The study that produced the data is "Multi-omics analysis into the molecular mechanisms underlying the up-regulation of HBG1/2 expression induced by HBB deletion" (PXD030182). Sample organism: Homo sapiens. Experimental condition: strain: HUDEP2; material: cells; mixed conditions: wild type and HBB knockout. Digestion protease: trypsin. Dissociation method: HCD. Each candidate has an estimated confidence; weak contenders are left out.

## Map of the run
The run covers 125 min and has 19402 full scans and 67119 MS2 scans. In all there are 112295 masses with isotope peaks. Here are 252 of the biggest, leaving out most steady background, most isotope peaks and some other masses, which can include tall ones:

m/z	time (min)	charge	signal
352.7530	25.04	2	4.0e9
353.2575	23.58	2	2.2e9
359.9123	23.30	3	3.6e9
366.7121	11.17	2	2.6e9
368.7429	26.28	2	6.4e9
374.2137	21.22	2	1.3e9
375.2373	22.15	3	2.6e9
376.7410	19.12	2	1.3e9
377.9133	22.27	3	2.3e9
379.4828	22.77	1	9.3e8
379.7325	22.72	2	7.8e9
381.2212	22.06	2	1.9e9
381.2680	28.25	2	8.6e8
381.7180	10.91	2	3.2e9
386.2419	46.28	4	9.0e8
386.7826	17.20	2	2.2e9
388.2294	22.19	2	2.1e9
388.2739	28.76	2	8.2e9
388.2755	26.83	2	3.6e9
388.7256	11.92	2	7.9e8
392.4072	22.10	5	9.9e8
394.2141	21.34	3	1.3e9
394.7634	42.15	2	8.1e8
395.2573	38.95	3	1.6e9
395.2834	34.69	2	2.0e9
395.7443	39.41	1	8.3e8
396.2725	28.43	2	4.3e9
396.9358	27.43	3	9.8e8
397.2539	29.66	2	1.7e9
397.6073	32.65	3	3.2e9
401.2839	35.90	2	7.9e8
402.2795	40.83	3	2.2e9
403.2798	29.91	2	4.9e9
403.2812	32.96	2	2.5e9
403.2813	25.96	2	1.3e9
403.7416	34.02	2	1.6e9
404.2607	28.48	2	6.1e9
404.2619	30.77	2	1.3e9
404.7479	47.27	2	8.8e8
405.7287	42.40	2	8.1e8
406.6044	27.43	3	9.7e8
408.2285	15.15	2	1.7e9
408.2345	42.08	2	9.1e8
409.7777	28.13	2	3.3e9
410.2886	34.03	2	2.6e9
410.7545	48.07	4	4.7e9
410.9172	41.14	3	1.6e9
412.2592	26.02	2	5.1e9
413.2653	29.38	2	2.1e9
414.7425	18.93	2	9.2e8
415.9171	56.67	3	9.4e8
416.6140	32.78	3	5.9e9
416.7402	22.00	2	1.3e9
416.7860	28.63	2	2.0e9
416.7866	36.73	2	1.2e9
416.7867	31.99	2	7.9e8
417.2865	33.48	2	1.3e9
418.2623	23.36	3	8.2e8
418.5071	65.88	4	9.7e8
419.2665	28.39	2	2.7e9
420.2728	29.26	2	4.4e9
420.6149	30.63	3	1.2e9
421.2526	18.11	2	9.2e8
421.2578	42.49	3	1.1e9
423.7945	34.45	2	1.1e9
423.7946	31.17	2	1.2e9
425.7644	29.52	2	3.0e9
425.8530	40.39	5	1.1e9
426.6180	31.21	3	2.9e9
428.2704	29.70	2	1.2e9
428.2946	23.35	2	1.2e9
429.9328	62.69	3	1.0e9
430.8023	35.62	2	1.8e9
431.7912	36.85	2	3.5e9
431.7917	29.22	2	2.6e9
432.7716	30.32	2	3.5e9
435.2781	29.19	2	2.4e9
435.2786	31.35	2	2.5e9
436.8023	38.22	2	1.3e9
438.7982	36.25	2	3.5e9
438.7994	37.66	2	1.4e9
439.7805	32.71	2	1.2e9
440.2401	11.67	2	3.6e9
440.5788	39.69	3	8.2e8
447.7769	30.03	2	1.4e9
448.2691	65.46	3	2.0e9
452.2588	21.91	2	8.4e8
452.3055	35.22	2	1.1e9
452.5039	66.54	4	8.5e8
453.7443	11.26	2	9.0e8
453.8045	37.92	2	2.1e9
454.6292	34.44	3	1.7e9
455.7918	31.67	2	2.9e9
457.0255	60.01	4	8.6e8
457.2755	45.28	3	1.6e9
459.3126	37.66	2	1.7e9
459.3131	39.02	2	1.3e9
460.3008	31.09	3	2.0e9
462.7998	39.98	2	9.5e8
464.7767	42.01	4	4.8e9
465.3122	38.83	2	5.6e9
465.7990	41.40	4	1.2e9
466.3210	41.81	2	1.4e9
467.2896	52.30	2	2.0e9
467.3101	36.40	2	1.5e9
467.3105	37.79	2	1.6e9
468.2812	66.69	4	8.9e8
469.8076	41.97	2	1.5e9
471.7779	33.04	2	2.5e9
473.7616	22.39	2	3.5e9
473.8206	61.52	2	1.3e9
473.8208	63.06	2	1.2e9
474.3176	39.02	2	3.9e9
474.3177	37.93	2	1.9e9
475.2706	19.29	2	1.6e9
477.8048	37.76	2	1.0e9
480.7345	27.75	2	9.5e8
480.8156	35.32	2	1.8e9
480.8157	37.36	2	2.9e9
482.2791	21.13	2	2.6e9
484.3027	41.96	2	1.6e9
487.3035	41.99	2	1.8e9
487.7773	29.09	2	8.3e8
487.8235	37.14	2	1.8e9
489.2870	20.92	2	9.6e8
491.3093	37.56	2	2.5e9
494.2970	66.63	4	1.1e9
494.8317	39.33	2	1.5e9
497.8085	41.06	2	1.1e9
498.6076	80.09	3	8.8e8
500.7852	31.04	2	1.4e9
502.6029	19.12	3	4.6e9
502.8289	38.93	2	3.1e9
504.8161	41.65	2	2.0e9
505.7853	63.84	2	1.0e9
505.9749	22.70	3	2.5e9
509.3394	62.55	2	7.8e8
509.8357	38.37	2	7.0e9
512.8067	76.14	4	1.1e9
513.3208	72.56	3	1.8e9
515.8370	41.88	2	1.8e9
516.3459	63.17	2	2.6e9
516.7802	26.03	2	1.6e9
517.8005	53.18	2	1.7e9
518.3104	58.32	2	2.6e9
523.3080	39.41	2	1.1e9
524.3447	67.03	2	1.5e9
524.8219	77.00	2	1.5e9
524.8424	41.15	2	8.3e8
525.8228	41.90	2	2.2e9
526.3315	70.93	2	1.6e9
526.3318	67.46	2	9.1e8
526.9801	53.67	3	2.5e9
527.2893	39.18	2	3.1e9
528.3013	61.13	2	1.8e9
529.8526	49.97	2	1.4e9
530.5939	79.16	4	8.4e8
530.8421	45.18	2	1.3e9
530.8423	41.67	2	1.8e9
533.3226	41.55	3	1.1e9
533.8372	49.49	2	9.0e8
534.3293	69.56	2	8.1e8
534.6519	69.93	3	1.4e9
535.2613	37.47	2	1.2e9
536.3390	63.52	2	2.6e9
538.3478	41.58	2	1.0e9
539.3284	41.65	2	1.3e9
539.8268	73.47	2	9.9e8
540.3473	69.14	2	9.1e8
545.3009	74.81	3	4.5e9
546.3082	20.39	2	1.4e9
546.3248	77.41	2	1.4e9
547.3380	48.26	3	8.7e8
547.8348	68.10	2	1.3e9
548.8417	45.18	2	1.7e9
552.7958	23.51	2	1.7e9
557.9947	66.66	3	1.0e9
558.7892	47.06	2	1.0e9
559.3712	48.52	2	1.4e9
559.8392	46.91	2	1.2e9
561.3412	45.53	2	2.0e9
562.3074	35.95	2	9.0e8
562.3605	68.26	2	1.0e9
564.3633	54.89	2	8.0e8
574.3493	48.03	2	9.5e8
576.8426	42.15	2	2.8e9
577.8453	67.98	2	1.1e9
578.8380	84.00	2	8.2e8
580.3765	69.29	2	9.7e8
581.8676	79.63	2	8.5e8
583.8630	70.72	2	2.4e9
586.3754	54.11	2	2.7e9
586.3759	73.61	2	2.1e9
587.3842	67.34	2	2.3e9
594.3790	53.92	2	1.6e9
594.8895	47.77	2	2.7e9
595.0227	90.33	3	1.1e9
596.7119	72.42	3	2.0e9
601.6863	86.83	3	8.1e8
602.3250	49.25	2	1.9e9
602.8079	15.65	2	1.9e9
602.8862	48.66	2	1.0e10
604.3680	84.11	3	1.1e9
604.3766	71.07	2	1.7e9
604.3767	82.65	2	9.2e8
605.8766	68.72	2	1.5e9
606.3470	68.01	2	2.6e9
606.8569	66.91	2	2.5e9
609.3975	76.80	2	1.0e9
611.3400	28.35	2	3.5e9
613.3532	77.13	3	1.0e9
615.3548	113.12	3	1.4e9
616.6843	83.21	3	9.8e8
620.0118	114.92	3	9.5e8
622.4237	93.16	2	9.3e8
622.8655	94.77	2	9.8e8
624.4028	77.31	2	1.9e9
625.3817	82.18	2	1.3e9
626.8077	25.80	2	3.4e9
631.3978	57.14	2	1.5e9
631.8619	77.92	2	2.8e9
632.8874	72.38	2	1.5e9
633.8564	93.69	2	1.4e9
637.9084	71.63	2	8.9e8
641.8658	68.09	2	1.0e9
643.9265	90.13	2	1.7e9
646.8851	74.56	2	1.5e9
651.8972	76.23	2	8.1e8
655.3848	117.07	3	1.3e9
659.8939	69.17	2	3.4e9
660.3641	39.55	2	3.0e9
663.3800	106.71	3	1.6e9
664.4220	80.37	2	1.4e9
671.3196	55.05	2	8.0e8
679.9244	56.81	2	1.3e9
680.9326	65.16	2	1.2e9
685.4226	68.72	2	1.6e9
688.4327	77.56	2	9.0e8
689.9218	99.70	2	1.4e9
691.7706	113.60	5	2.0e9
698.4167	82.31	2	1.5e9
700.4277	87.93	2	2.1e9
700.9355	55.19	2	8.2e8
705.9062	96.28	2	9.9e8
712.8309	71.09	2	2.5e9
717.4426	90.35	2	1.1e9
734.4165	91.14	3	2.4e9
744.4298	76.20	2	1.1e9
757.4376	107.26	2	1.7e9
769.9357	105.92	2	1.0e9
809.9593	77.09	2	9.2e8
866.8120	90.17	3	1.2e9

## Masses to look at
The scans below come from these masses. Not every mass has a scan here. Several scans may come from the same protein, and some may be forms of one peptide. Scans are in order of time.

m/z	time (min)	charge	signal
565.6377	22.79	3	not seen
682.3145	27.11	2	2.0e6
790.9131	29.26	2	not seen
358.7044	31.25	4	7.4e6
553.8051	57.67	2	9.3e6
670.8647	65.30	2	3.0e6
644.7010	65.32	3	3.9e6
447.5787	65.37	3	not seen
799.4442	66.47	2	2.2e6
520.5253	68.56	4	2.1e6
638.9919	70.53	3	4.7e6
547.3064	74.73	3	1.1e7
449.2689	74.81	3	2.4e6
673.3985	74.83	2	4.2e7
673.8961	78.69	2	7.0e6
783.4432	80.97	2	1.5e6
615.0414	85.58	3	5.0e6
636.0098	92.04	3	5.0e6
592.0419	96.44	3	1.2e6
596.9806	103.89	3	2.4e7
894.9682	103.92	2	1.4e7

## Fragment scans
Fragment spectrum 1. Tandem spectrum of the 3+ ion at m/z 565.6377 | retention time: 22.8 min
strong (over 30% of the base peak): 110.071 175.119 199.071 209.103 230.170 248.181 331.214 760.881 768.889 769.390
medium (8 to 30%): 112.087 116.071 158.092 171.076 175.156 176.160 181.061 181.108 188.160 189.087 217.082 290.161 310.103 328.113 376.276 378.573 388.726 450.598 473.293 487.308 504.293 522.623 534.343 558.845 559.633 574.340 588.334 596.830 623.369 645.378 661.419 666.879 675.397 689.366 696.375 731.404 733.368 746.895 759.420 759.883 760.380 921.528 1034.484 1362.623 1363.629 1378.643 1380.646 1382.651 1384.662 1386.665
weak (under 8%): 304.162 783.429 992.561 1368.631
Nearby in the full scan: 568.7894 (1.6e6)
Peptide call: [Acetyl]-SSESEK[TMT6plex]DK[TMT6plex]ER 99%
Assignments: 112.09 -> imm. R-NH3; 158.09 -> y1-NH3; 175.12 -> y1; 189.09 -> a2; 199.07 -> b2-H2O; 217.08 -> b2; 230.17 -> tag ion; 304.16 -> y2; 328.11 -> b3-H2O; 331.21 -> y3++; 388.73 -> y4++; 450.60 -> y7+++; 522.62 -> y9+++; 558.85 -> y5-NH3++; 559.63 -> prec-H2O+++; 574.34 -> SEK[TMT6plex] internal; 623.37 -> y6-NH3++; 661.42 -> y3; 666.88 -> y7-NH3++; 675.40 -> y7++; 689.37 -> SEK[TMT6plex]D internal; 696.38 -> b8++; 731.40 -> y8-NH3++; 759.42 -> y4-NH3; 783.43 -> y9++; 1034.48 -> b7

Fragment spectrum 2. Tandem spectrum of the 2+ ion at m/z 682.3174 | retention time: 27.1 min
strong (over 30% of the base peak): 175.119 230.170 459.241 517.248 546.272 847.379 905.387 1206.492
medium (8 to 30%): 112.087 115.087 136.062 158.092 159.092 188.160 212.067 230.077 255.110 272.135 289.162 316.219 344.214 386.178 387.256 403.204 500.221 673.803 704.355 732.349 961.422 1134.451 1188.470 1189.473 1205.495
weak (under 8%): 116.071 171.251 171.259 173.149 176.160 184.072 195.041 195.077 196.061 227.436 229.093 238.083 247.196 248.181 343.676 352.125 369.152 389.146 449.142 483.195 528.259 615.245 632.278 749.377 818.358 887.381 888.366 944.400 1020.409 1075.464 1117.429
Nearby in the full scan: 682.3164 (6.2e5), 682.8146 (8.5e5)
Peptide call: [TMT6plex]-NDSWDNNNR 99%
Assignments: 112.09 -> imm. R-NH3; 158.09 -> y1-NH3; 159.09 -> imm. W; 175.12 -> y1; 229.09 -> NN internal; 230.08 -> DN internal; 230.17 -> tag ion; 272.14 -> y2-NH3; 289.16 -> y2; 316.22 -> a1; 344.21 -> b1; 386.18 -> y3-NH3; 389.15 -> DSW internal; 403.20 -> y3; 459.24 -> b2; 500.22 -> y4-NH3; 517.25 -> y4; 528.26 -> b3-H2O; 546.27 -> b3; 615.25 -> y5-NH3; 632.28 -> y5; 673.80 -> prec-NH3++; 704.36 -> a4; 732.35 -> b4; 818.36 -> y6; 847.38 -> b5; 887.38 -> y7-H2O; 888.37 -> y7-NH3; 905.39 -> y7; 944.40 -> b6-NH3; 961.42 -> b6; 1020.41 -> y8; 1075.46 -> b7

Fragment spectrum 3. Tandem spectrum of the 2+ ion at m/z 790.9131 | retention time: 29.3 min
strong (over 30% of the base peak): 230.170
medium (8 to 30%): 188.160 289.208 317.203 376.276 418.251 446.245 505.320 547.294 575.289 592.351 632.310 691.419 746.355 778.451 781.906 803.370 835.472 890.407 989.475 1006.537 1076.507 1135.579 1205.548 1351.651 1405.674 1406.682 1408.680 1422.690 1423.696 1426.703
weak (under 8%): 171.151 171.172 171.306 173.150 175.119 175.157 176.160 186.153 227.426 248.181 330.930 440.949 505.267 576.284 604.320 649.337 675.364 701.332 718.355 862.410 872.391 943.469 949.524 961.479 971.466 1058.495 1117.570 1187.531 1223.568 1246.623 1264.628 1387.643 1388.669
Peptide call: [TMT6plex]-SEEGNGSVSEK[TMT6plex] 99%
Assignments: 230.17 -> tag ion; 289.21 -> a1; 317.20 -> b1; 376.28 -> y1; 418.25 -> a2; 446.25 -> b2; 505.32 -> y2; 547.29 -> a3; 575.29 -> b3; 592.35 -> y3; 632.31 -> b4; 691.42 -> y4; 718.36 -> a5; 746.36 -> b5; 778.45 -> y5; 781.91 -> prec-H2O++; 803.37 -> b6; 835.47 -> y6; 862.41 -> a7; 872.39 -> b7-H2O; 890.41 -> b7; 949.52 -> y7; 961.48 -> a8; 971.47 -> b8-H2O; 989.48 -> b8; 1006.54 -> y8; 1058.50 -> b9-H2O; 1076.51 -> b9; 1117.57 -> y9-H2O; 1135.58 -> y9; 1187.53 -> b10-H2O; 1205.55 -> b10; 1246.62 -> y10-H2O; 1264.63 -> y10

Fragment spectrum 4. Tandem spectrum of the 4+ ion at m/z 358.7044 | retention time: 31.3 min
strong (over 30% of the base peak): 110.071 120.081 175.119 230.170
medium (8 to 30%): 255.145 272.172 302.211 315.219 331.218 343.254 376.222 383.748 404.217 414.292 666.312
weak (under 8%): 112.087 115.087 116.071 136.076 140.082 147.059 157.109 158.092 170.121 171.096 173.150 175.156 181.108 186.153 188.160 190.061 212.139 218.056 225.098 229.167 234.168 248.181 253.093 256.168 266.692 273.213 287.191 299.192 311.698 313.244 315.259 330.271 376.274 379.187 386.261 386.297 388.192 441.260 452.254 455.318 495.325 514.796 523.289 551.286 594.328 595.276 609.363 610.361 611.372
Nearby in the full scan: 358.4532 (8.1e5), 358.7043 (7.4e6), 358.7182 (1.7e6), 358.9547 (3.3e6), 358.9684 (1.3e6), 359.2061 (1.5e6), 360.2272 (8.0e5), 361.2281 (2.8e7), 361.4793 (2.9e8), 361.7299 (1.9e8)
Peptide call: [+229.1629]-C[+71.0371]FDHK[+229.1629]PR 90%
Assignments: 110.07 -> imm. H; 112.09 -> imm. R-NH3; 120.08 -> imm. F; 157.11 -> y1-H2O; 158.09 -> y1-NH3; 175.12 -> y1; 225.10 -> DH-CO internal; 230.17 -> tag ion; 253.09 -> DH internal; 255.15 -> y2-NH3; 256.17 -> y4+++; 272.17 -> y2; 315.22 -> y3++; 376.22 -> a1; 383.75 -> y4++; 404.22 -> b1; 441.26 -> y5++; 455.32 -> K[+229.1629]P internal; 495.33 -> HK[+229.1629] internal; 514.80 -> y6++; 523.29 -> a2; 551.29 -> b2; 666.31 -> b3

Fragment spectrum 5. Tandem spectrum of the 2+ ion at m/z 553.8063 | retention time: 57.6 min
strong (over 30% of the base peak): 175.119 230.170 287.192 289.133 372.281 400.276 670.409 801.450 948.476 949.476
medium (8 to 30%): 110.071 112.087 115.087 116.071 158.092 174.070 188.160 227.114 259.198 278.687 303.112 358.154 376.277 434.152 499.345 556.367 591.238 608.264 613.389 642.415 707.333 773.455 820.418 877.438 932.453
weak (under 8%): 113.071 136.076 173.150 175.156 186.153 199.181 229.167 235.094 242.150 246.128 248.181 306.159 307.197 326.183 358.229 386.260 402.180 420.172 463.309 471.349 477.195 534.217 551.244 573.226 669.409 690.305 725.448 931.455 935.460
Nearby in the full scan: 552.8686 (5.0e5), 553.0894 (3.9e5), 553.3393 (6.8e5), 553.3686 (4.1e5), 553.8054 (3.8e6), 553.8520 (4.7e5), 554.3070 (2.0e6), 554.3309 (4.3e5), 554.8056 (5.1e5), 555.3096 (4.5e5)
Peptide call: [TMT6plex]-GIVGGGMMR 99%
Assignments: 112.09 -> imm. R-NH3; 158.09 -> y1-NH3; 175.12 -> y1; 230.17 -> tag ion; 259.20 -> a1; 287.19 -> b1; 289.13 -> y2-NH3; 303.11 -> GGGM internal; 306.16 -> y2; 372.28 -> a2; 400.28 -> b2; 420.17 -> y3-NH3; 471.35 -> a3; 477.20 -> y4-NH3; 499.35 -> b3; 534.22 -> y5-NH3; 551.24 -> y5; 556.37 -> b4; 591.24 -> y6-NH3; 608.26 -> y6; 613.39 -> b5; 642.42 -> a6; 670.41 -> b6; 690.31 -> y7-NH3; 707.33 -> y7; 773.46 -> a7; 801.45 -> b7; 820.42 -> y8

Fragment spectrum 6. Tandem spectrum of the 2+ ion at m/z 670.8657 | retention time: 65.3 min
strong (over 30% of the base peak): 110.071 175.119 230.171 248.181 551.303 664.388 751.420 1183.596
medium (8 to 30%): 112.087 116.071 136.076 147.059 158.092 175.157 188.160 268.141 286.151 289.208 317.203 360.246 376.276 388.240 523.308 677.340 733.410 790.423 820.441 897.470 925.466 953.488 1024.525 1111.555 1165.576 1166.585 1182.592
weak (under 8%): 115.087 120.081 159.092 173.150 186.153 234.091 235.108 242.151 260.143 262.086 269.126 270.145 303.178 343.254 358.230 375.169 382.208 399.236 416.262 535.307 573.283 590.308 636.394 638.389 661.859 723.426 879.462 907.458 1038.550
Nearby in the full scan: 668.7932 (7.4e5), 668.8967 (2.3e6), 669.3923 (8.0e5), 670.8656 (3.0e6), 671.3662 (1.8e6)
Peptide call: [+229.1629]-SAYLSC[+71.0371]LQR 90%
Assignments: 112.09 -> imm. R-NH3; 136.08 -> imm. Y; 158.09 -> y1-NH3; 175.12 -> y1; 230.17 -> tag ion; 234.09 -> SC[+71.0371]-CO internal; 235.11 -> AY internal; 242.15 -> LQ internal; 262.09 -> SC[+71.0371] internal; 286.15 -> y2-NH3; 289.21 -> a1; 303.18 -> y2; 317.20 -> b1; 360.25 -> a2; 375.17 -> LSC[+71.0371] internal; 388.24 -> b2; 399.24 -> y3-NH3; 416.26 -> y3; 523.31 -> a3; 551.30 -> b3; 573.28 -> y4-NH3; 590.31 -> y4; 636.39 -> a4; 661.86 -> prec-H2O++; 664.39 -> b4; 677.34 -> y5; 723.43 -> a5; 733.41 -> b5-H2O; 751.42 -> b5; 790.42 -> y6; 897.47 -> a6; 907.46 -> b6-H2O; 925.47 -> b6; 953.49 -> y7; 1024.53 -> y8; 1038.55 -> b7

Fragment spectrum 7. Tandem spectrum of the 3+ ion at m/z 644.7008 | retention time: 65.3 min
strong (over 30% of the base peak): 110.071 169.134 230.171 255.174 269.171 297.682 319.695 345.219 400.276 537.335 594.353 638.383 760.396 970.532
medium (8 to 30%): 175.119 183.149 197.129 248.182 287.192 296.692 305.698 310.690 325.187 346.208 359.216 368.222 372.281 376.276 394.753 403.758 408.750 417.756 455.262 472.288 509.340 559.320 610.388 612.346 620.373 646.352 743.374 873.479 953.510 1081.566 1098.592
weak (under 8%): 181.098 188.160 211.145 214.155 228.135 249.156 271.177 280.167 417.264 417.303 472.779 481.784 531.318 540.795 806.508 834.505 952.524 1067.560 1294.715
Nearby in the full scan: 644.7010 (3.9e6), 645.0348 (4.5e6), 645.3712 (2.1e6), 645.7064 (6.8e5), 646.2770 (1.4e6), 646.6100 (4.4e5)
Peptide call: [TMT6plex]-GLHTPVQPLNSSPSLR 99%
Assignments: 110.07 -> imm. H; 169.13 -> PV-CO internal; 175.12 -> y1; 183.15 -> PL-CO internal; 197.13 -> PV internal; 211.15 -> PL internal; 228.14 -> y4-NH3++; 230.17 -> tag ion; 269.17 -> b3++; 271.18 -> y2-NH3; 280.17 -> y5++; 287.19 -> b1; 310.69 -> b4-H2O++; 319.70 -> b4++; 325.19 -> PVQ internal; 359.22 -> b5-H2O++; 368.22 -> b5++; 372.28 -> a2; 400.28 -> b2; 408.75 -> b6-H2O++; 417.76 -> b6++; 455.26 -> y4-NH3; 472.29 -> y4; 472.78 -> b7-H2O++; 481.78 -> b7++; 509.34 -> a3; 537.34 -> b3; 540.80 -> y10-H2O++; 559.32 -> y5; 610.39 -> a4; 620.37 -> b4-H2O; 638.38 -> b4; 646.35 -> y6; 743.37 -> y7-NH3; 760.40 -> y7; 806.51 -> a6; 834.51 -> b6; 873.48 -> y8; 952.52 -> y9-H2O; 953.51 -> y9-NH3; 970.53 -> y9; 1081.57 -> y10-NH3; 1098.59 -> y10; 1294.72 -> y12

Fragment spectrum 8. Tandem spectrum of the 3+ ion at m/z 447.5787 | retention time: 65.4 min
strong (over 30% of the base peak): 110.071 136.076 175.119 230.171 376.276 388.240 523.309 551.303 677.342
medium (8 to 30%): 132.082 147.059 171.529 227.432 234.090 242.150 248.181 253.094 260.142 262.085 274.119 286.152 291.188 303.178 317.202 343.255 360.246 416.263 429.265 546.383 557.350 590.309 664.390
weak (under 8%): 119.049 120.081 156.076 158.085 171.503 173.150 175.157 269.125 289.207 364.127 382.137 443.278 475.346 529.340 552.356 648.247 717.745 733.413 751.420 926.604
The same neutral mass as scan 6, in a different charge state and at about the same time. Shared peaks include scan 6's b3, b4, b5, y1, y2, y3, y4 and y5.
Peptide call: [+229.1629]-SAYLSC[+71.0371]LQR 90%
Assignments: 136.08 -> imm. Y; 175.12 -> y1; 230.17 -> tag ion; 234.09 -> SC[+71.0371]-CO internal; 242.15 -> LQ internal; 262.09 -> SC[+71.0371] internal; 286.15 -> y2-NH3; 289.21 -> a1; 303.18 -> y2; 317.20 -> b1; 360.25 -> a2; 388.24 -> b2; 416.26 -> y3; 523.31 -> a3; 551.30 -> b3; 590.31 -> y4; 664.39 -> b4; 677.34 -> y5; 733.41 -> b5-H2O; 751.42 -> b5

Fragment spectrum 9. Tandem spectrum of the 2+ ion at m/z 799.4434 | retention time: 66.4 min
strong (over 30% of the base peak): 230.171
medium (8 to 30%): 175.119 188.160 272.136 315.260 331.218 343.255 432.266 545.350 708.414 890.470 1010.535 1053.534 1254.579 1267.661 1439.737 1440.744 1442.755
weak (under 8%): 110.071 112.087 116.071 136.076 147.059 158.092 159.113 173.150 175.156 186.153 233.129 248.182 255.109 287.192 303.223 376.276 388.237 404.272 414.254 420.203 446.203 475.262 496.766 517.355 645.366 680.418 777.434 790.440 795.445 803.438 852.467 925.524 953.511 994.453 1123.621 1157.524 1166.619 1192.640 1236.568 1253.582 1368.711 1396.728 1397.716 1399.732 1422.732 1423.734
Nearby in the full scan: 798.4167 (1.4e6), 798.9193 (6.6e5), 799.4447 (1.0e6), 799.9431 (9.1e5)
Peptide call: [TMT6plex]-TTLYSGTGLSVNR 99%
Assignments: 112.09 -> imm. R-NH3; 136.08 -> imm. Y; 158.09 -> y1-NH3; 175.12 -> y1; 230.17 -> tag ion; 272.14 -> y2-NH3; 303.22 -> a1; 331.22 -> b1; 404.27 -> a2; 414.25 -> b2-H2O; 432.27 -> b2; 475.26 -> y4; 517.36 -> a3; 545.35 -> b3; 645.37 -> y6; 680.42 -> a4; 708.41 -> b4; 777.43 -> b5-H2O; 790.44 -> prec-H2O++; 795.45 -> b5; 803.44 -> y8; 852.47 -> b6; 890.47 -> y9; 925.52 -> a7; 953.51 -> b7; 1010.54 -> b8; 1053.53 -> y10; 1123.62 -> b9; 1166.62 -> y11; 1192.64 -> b10-H2O; 1267.66 -> y12

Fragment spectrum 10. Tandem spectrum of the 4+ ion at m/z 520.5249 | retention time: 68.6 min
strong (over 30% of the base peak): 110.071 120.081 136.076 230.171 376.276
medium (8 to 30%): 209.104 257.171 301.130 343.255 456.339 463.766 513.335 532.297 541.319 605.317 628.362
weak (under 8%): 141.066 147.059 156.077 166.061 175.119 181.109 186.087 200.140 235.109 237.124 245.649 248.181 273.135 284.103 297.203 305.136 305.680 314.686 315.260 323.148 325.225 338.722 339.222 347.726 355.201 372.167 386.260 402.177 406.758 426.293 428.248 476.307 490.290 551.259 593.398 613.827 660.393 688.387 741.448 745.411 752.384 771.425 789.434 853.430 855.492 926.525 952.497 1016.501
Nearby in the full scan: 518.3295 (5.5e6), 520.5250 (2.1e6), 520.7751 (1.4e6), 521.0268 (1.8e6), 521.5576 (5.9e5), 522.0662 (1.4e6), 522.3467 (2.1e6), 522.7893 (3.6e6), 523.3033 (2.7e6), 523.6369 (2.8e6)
Peptide call: [TMT6plex]-LM[Oxidation]DFTYHANIDHK[TMT6plex] 99%
Assignments: 110.07 -> imm. H; 120.08 -> imm. F; 136.08 -> imm. Y; 181.11 -> HA-CO internal; 186.09 -> AN internal; 209.10 -> HA internal; 230.17 -> tag ion; 257.17 -> y2++; 273.14 -> YH-CO internal; 301.13 -> YH internal; 305.68 -> y3-H2O++; 314.69 -> y3++; 315.26 -> a1; 323.15 -> HAN internal; 343.26 -> b1; 355.20 -> y7+++; 372.17 -> YHA internal; 376.28 -> y1; 402.18 -> TYH internal; 426.29 -> b2-CH4SO; 428.25 -> y5++; 463.77 -> y6++; 490.29 -> b2; 513.34 -> y2; 532.30 -> y7++; 541.32 -> b3-CH4SO; 605.32 -> b3; 613.83 -> y8++; 628.36 -> y3; 688.39 -> b4-CH4SO; 741.45 -> y4; 752.38 -> b4; 789.43 -> b5-CH4SO; 853.43 -> b5; 855.49 -> y5; 926.53 -> y6; 952.50 -> b6-CH4SO; 1016.50 -> b6

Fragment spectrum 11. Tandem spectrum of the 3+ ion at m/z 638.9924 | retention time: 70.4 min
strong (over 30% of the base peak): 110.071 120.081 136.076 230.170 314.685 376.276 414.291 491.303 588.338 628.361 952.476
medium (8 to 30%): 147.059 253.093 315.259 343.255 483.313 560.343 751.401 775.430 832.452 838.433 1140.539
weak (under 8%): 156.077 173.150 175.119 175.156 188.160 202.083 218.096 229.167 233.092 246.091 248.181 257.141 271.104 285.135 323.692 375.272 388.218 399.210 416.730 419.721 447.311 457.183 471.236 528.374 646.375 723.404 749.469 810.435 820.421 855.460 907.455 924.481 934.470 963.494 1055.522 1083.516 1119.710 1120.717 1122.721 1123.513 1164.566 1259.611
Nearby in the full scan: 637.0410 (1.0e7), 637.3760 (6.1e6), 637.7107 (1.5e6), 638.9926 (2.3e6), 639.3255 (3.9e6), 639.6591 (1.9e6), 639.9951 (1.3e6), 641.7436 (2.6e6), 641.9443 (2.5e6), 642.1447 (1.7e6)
Peptide call: [+229.1629]-IAC[+71.0371]YSNMGFHDK[+229.1629] 90%
Assignments: 110.07 -> imm. H; 120.08 -> imm. F; 136.08 -> imm. Y; 202.08 -> SN internal; 218.10 -> AC[+71.0371]-CO internal; 230.17 -> tag ion; 246.09 -> AC[+71.0371] internal; 253.09 -> HD internal; 257.14 -> FH-CO internal; 285.14 -> FH internal; 314.69 -> y3++; 315.26 -> a1; 343.26 -> b1; 376.28 -> y1; 388.22 -> y4++; 414.29 -> b2; 416.73 -> y5++; 457.18 -> GFHD internal; 491.30 -> y2; 560.34 -> a3; 588.34 -> b3; 628.36 -> y3; 723.40 -> a4; 751.40 -> b4; 775.43 -> y4; 810.44 -> a5; 820.42 -> b5-H2O; 832.45 -> y5; 838.43 -> b5; 924.48 -> a6; 934.47 -> b6-H2O; 952.48 -> b6; 963.49 -> y6; 1055.52 -> a7; 1083.52 -> b7; 1123.51 -> b8-NH3; 1140.54 -> b8; 1164.57 -> y8

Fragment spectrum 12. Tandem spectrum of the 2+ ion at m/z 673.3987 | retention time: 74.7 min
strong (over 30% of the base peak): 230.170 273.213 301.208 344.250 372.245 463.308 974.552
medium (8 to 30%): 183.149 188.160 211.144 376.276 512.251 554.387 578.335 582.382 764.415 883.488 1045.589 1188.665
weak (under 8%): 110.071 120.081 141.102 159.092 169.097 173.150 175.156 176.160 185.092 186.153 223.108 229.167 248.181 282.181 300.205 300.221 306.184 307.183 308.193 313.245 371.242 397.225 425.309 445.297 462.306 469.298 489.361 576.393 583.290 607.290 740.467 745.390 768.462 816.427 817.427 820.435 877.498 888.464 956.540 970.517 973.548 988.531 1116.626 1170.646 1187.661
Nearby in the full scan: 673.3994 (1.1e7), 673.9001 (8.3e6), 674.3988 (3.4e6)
Peptide call: [TMT6plex]-AAPLWDSK[TMT6plex] 99%
Assignments: 141.10 -> AP-CO internal; 159.09 -> imm. W; 169.10 -> AP internal; 183.15 -> PL-CO internal; 211.14 -> PL internal; 230.17 -> tag ion; 273.21 -> a1; 282.18 -> APL internal; 301.21 -> b1; 344.25 -> a2; 372.25 -> b2; 376.28 -> y1; 397.23 -> PLW internal; 445.30 -> y2-H2O; 463.31 -> y2; 469.30 -> b3; 512.25 -> PLWD internal; 554.39 -> a4; 578.34 -> y3; 582.38 -> b4; 740.47 -> a5; 764.42 -> y4; 768.46 -> b5; 877.50 -> y5; 883.49 -> b6; 956.54 -> y6-H2O; 970.52 -> b7; 974.55 -> y6; 1045.59 -> y7

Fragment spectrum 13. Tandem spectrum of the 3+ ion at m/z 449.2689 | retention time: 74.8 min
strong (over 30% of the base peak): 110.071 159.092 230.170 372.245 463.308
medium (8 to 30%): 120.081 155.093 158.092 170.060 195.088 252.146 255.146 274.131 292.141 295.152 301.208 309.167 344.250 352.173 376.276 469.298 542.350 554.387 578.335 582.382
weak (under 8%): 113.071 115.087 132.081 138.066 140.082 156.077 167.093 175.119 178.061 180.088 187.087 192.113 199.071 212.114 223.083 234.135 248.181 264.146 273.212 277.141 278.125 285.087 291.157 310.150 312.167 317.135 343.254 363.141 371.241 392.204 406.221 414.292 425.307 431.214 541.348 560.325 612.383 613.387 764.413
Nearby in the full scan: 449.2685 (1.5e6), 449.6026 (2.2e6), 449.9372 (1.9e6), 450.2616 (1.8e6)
Same neutral mass as scan 12, in a different charge state and at about the same time. Shared peaks include scan 12's b1, b2, b3, b4, y1, y2, y3 and y4.
Peptide call: [TMT6plex]-AAPLWDSK[TMT6plex] 99%
Assignments: 159.09 -> imm. W; 230.17 -> tag ion; 273.21 -> a1; 301.21 -> b1; 344.25 -> a2; 372.25 -> b2; 376.28 -> y1; 463.31 -> y2; 469.30 -> b3; 554.39 -> a4; 560.33 -> y3-H2O; 578.34 -> y3; 582.38 -> b4; 764.41 -> y4

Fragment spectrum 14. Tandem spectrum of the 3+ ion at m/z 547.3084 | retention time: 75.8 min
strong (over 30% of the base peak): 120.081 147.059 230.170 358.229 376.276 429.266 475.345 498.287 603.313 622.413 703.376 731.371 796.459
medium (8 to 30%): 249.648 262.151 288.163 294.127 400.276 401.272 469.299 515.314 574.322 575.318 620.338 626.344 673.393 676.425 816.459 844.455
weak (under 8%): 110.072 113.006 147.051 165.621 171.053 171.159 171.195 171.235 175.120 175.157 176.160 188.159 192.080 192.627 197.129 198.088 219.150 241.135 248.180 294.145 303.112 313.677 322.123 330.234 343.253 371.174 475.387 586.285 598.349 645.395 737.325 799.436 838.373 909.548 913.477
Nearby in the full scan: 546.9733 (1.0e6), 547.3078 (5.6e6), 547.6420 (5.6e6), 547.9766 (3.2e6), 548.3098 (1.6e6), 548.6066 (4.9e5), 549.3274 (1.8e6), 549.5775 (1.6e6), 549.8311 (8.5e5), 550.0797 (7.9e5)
Peptide call: [+229.1629]-QAC[+71.0371]QIC[+71.0371]FVK[+229.1629] 90%
Assignments: 120.08 -> imm. F; 230.17 -> tag ion; 294.13 -> C[+71.0371]F-CO internal; 303.11 -> C[+71.0371]Q internal; 322.12 -> C[+71.0371]F internal; 330.23 -> a1; 358.23 -> b1; 376.28 -> y1; 401.27 -> a2; 429.27 -> b2; 475.35 -> y2; 575.32 -> a3; 586.29 -> b3-NH3; 603.31 -> b3; 622.41 -> y3; 703.38 -> a4; 731.37 -> b4; 796.46 -> y4; 816.46 -> a5; 844.46 -> b5; 909.55 -> y5

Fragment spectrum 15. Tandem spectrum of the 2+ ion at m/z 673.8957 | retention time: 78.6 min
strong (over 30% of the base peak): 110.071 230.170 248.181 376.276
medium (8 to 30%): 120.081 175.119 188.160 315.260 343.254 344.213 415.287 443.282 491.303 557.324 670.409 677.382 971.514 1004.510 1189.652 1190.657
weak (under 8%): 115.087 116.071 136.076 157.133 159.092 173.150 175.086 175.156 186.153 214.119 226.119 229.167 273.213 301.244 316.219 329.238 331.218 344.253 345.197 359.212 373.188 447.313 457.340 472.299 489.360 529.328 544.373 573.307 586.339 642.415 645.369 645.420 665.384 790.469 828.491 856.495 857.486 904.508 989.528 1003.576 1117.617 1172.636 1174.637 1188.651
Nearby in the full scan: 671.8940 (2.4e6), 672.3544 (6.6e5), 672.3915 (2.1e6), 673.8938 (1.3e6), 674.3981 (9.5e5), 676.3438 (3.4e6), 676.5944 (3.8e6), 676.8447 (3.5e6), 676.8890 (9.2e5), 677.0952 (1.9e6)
Peptide call: [TMT6plex]-NVNLWDK[TMT6plex] 99%
Assignments: 159.09 -> imm. W; 230.17 -> tag ion; 316.22 -> a1; 344.21 -> b1; 376.28 -> y1; 415.29 -> a2; 443.28 -> b2; 491.30 -> y2; 529.33 -> a3; 557.32 -> b3; 642.42 -> a4; 665.38 -> prec-NH3++; 670.41 -> b4; 677.38 -> y3; 790.47 -> y4; 828.49 -> a5; 856.50 -> b5; 904.51 -> y5; 971.51 -> b6; 1003.58 -> y6

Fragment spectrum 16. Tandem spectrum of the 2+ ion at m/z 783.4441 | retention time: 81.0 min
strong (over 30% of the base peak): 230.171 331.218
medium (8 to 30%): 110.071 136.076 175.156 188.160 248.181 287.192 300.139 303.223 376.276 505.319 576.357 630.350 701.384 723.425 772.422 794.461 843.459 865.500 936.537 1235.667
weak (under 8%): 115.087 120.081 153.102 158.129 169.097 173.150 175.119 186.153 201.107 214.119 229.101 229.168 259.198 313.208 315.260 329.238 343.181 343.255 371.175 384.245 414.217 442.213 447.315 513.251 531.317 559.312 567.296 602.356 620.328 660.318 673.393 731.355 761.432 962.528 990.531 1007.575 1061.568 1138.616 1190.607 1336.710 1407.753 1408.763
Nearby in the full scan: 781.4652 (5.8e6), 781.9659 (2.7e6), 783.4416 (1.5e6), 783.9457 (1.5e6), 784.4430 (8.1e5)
Peptide call: [TMT6plex]-TPMAAAAFAEK[TMT6plex] 99%
Assignments: 120.08 -> imm. F; 201.11 -> PM-CO internal; 214.12 -> AAA internal; 229.10 -> PM internal; 230.17 -> tag ion; 300.14 -> PMA internal; 303.22 -> a1; 331.22 -> b1; 371.18 -> PMAA internal; 376.28 -> y1; 442.21 -> PMAAA internal; 505.32 -> y2; 513.25 -> PMAAAA internal; 531.32 -> a3; 559.31 -> b3; 576.36 -> y3; 602.36 -> a4; 630.35 -> b4; 673.39 -> a5; 701.38 -> b5; 723.43 -> y4; 772.42 -> b6; 794.46 -> y5; 843.46 -> b7; 865.50 -> y6; 936.54 -> y7; 962.53 -> a8; 990.53 -> b8; 1007.58 -> y8; 1061.57 -> b9; 1138.62 -> y9; 1190.61 -> b10; 1235.67 -> y10

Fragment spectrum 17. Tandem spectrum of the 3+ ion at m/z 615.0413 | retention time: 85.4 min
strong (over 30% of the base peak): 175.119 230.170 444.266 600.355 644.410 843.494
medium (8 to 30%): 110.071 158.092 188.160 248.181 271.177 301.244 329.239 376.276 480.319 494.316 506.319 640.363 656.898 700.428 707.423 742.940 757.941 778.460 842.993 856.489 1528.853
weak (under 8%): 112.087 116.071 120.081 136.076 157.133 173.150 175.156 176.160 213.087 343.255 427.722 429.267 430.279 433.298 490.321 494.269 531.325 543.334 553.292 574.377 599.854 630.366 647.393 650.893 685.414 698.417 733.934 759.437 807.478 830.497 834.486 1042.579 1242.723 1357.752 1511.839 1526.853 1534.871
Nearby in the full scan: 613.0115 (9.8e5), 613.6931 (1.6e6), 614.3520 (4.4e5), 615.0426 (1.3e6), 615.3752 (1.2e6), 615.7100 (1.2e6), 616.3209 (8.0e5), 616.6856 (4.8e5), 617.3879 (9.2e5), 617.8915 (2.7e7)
Peptide call: [TMT6plex]-VDVSK[TMT6plex]PDLTAALR 99%
Assignments: 112.09 -> imm. R-NH3; 158.09 -> y1-NH3; 175.12 -> y1; 213.09 -> PD internal; 230.17 -> tag ion; 271.18 -> y2-NH3; 301.24 -> a1; 329.24 -> b1; 430.28 -> y4; 444.27 -> b2; 494.32 -> b5++; 531.33 -> y5; 543.33 -> b3; 600.36 -> b7++; 630.37 -> b4; 644.41 -> y6; 650.89 -> y10++; 656.90 -> b8++; 698.42 -> b9-H2O++; 700.43 -> y11++; 707.42 -> b9++; 733.93 -> b10-H2O++; 742.94 -> b10++; 757.94 -> y12++; 759.44 -> y7; 778.46 -> b11++; 856.49 -> y8

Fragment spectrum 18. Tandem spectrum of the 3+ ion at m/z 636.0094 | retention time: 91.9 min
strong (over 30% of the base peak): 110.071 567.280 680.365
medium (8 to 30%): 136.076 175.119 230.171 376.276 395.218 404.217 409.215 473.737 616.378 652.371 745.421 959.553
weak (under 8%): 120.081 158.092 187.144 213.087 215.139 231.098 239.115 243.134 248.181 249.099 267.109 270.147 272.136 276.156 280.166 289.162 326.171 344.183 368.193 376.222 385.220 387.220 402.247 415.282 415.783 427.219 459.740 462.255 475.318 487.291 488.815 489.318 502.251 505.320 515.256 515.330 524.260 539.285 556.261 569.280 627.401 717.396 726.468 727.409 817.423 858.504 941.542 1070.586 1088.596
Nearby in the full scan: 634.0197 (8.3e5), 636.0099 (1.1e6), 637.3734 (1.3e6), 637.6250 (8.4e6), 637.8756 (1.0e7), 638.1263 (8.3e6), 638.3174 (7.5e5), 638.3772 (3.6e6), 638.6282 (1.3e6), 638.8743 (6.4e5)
Peptide call: [+229.1629]-C[+71.0371]YLHETLETIINR via the M+1 peak 90%
Assignments: 110.07 -> imm. H; 136.08 -> imm. Y; 158.09 -> y1-NH3; 175.12 -> y1; 187.14 -> TL-CO internal; 213.09 -> ET-H2O internal; 215.14 -> TL internal; 230.17 -> tag ion; 231.10 -> ET internal; 239.12 -> HE-CO internal; 243.13 -> LE internal; 249.10 -> HE-H2O internal; 267.11 -> HE internal; 272.14 -> y2-NH3; 289.16 -> y2; 326.17 -> ETL-H2O internal; 344.18 -> ETL internal; 376.22 -> a1; 385.22 -> y3-NH3; 402.25 -> y3; 404.22 -> b1; 409.22 -> b4++; 473.74 -> b5++; 515.26 -> b6-H2O++; 515.33 -> y4; 524.26 -> b6++; 539.29 -> a2; 567.28 -> b2; 616.38 -> y5; 652.37 -> a3; 680.37 -> b3; 727.41 -> y6-H2O; 745.42 -> y6; 817.42 -> b4; 858.50 -> y7; 941.54 -> y8-H2O; 959.55 -> y8; 1070.59 -> y9-H2O; 1088.60 -> y9

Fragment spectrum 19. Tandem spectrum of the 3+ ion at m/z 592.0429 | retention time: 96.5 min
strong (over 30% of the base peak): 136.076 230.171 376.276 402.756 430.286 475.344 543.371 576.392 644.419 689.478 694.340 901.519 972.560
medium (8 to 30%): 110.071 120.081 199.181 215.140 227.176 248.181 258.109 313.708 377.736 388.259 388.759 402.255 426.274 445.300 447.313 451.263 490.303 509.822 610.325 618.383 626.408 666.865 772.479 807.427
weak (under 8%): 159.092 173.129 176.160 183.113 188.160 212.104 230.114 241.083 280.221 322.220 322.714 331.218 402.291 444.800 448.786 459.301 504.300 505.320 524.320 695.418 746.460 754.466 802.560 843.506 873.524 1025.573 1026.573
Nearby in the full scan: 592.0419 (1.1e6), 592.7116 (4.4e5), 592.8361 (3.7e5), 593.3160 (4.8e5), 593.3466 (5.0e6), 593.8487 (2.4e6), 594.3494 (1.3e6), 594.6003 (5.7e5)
Peptide call: [TMT6plex]-TVLTQEAIITVK[TMT6plex] 99%
Assignments: 199.18 -> II-CO internal; 212.10 -> TQ-H2O internal; 215.14 -> LT internal; 227.18 -> II internal; 230.11 -> TQ internal; 230.17 -> tag ion; 258.11 -> QE internal; 331.22 -> b1; 376.28 -> y1; 402.29 -> a2; 430.29 -> b2; 475.34 -> y2; 543.37 -> b3; 576.39 -> y3; 626.41 -> b4-H2O; 644.42 -> b4; 689.48 -> y4; 754.47 -> b5-H2O; 772.48 -> b5; 802.56 -> y5; 873.52 -> a6; 901.52 -> b6; 972.56 -> b7

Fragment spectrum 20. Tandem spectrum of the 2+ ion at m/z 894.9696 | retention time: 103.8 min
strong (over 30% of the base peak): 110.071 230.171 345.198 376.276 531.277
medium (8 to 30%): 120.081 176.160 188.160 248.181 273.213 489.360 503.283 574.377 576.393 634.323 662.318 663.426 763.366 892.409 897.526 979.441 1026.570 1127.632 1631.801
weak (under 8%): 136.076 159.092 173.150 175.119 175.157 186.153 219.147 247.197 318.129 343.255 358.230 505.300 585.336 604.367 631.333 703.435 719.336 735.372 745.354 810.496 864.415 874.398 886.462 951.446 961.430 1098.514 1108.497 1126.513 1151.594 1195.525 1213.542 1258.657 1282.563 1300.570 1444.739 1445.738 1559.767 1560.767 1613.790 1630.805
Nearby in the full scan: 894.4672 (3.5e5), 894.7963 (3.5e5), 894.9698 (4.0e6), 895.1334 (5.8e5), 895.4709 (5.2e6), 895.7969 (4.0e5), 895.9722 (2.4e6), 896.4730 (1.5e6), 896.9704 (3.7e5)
Peptide call: [+229.1629]-DNSTAC[+71.0371]SHPVTK[+229.1629] 90%
Assignments: 110.07 -> imm. H; 230.17 -> tag ion; 345.20 -> b1; 376.28 -> y1; 576.39 -> y3; 810.50 -> y5; 864.42 -> a6; 874.40 -> b6-H2O; 886.46 -> prec-NH3++; 892.41 -> b6; 897.53 -> y6; 951.45 -> a7; 961.43 -> b7-H2O; 979.44 -> b7; 1195.53 -> b9-H2O; 1213.54 -> b9; 1444.74 -> y11; 1445.74 -> y11 isotope

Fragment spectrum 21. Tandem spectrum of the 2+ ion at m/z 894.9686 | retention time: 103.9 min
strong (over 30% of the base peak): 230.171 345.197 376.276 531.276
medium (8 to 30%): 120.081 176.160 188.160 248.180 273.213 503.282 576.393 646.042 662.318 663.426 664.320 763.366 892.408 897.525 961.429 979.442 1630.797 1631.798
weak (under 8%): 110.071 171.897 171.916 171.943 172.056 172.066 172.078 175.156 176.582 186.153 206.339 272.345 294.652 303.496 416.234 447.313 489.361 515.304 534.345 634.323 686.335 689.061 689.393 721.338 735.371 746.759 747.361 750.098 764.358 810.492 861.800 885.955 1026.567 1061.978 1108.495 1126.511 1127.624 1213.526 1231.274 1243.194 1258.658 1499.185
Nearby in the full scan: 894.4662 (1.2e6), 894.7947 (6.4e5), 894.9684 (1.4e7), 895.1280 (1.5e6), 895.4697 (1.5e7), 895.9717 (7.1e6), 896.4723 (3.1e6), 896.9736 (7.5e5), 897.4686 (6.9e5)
Same precursor as scan 20 and at about the same time. Shared peaks include scan 20's b1, b6, b7, b9, y1, y3, y5 and y6.
Peptide call: [+229.1629]-DNSTAC[+71.0371]SHPVTK[+229.1629] 90%
Assignments: 110.07 -> imm. H; 230.17 -> tag ion; 345.20 -> b1; 376.28 -> y1; 576.39 -> y3; 810.49 -> y5; 885.96 -> prec-H2O++; 892.41 -> b6; 897.53 -> y6; 961.43 -> b7-H2O; 979.44 -> b7; 1213.53 -> b9

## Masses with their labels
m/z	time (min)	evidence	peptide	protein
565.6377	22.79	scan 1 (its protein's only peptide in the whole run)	[Acetyl]-SSESEK[TMT6plex]DK[TMT6plex]ER	C12orf60 (rests on one peptide)
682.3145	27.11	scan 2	[TMT6plex]-NDSWDNNNR	TNRC6B
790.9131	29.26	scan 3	[TMT6plex]-SEEGNGSVSEK[TMT6plex]	PHACTR2
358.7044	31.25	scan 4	[+229.1629]-C[+71.0371]FDHK[+229.1629]PR	ZC3H7A
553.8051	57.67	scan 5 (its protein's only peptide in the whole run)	[TMT6plex]-GIVGGGMMR	G3BP2 (rests on one peptide)
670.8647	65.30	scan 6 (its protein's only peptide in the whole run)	[+229.1629]-SAYLSC[+71.0371]LQR	CCDC127 (rests on one peptide)
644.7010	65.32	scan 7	[TMT6plex]-GLHTPVQPLNSSPSLR	TNRC6B
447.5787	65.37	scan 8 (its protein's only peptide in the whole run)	[+229.1629]-SAYLSC[+71.0371]LQR	CCDC127 (rests on one peptide)
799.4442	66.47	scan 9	[TMT6plex]-TTLYSGTGLSVNR	PHACTR2
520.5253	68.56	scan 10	[TMT6plex]-LM[Oxidation]DFTYHANIDHK[TMT6plex]	ZC3H7A
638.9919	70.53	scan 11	[+229.1629]-IAC[+71.0371]YSNMGFHDK[+229.1629]	ZC3H7A
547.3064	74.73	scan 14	[+229.1629]-QAC[+71.0371]QIC[+71.0371]FVK[+229.1629]	ZC3H7A
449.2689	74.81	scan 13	[TMT6plex]-AAPLWDSK[TMT6plex]	PRKAG1 (or a close relative)
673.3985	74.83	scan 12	[TMT6plex]-AAPLWDSK[TMT6plex]	PRKAG1 (or a close relative)
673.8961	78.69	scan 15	[TMT6plex]-NVNLWDK[TMT6plex]	TNRC6B
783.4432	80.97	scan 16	[TMT6plex]-TPMAAAAFAEK[TMT6plex]	PRELID3B
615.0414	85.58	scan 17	[TMT6plex]-VDVSK[TMT6plex]PDLTAALR	VIM
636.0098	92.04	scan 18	[+229.1629]-C[+71.0371]YLHETLETIINR via the M+1 peak	PRKAG1
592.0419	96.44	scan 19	[TMT6plex]-TVLTQEAIITVK[TMT6plex]	PRELID3B (or a close relative)
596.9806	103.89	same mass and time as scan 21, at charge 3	[+229.1629]-DNSTAC[+71.0371]SHPVTK[+229.1629]	ZC3H7A
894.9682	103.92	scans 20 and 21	[+229.1629]-DNSTAC[+71.0371]SHPVTK[+229.1629]	ZC3H7A

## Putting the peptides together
- Scans 2, 7 and 15: 3 peptides of Trinucleotide repeat-containing gene 6B protein (TNRC6B, Q9UPQ9). These scans cover residues 470-478, 906-912 and 1210-1225 of its 1833 residues.
- Scans 3 and 9: 2 peptides of Phosphatase and actin regulator 2 (PHACTR2, O75167). These scans cover residues 118-128 and 383-395 of its 634 residues.
- Scans 4, 10, 11, 14, 20 and 21: 5 peptides of Zinc finger CCCH domain-containing protein 7A (ZC3H7A, Q8IWR0). These scans cover residues 96-107, 444-452, 457-469, 575-581 and 589-600 of its 971 residues.
- Scans 12, 13 and 18: 2 peptides of 5'-AMP-activated protein kinase subunit gamma-1 (PRKAG1, P54619). These scans cover residues 71-78 and 279-291 of its 331 residues. 1 of the peptides could also come from a close relative.
- Scans 16 and 19: 2 peptides of PRELI domain containing protein 3B (PRELID3B, Q9Y3B1). These scans cover residues 122-133 and 184-194 of its 194 residues. 1 of the peptides could also come from a close relative.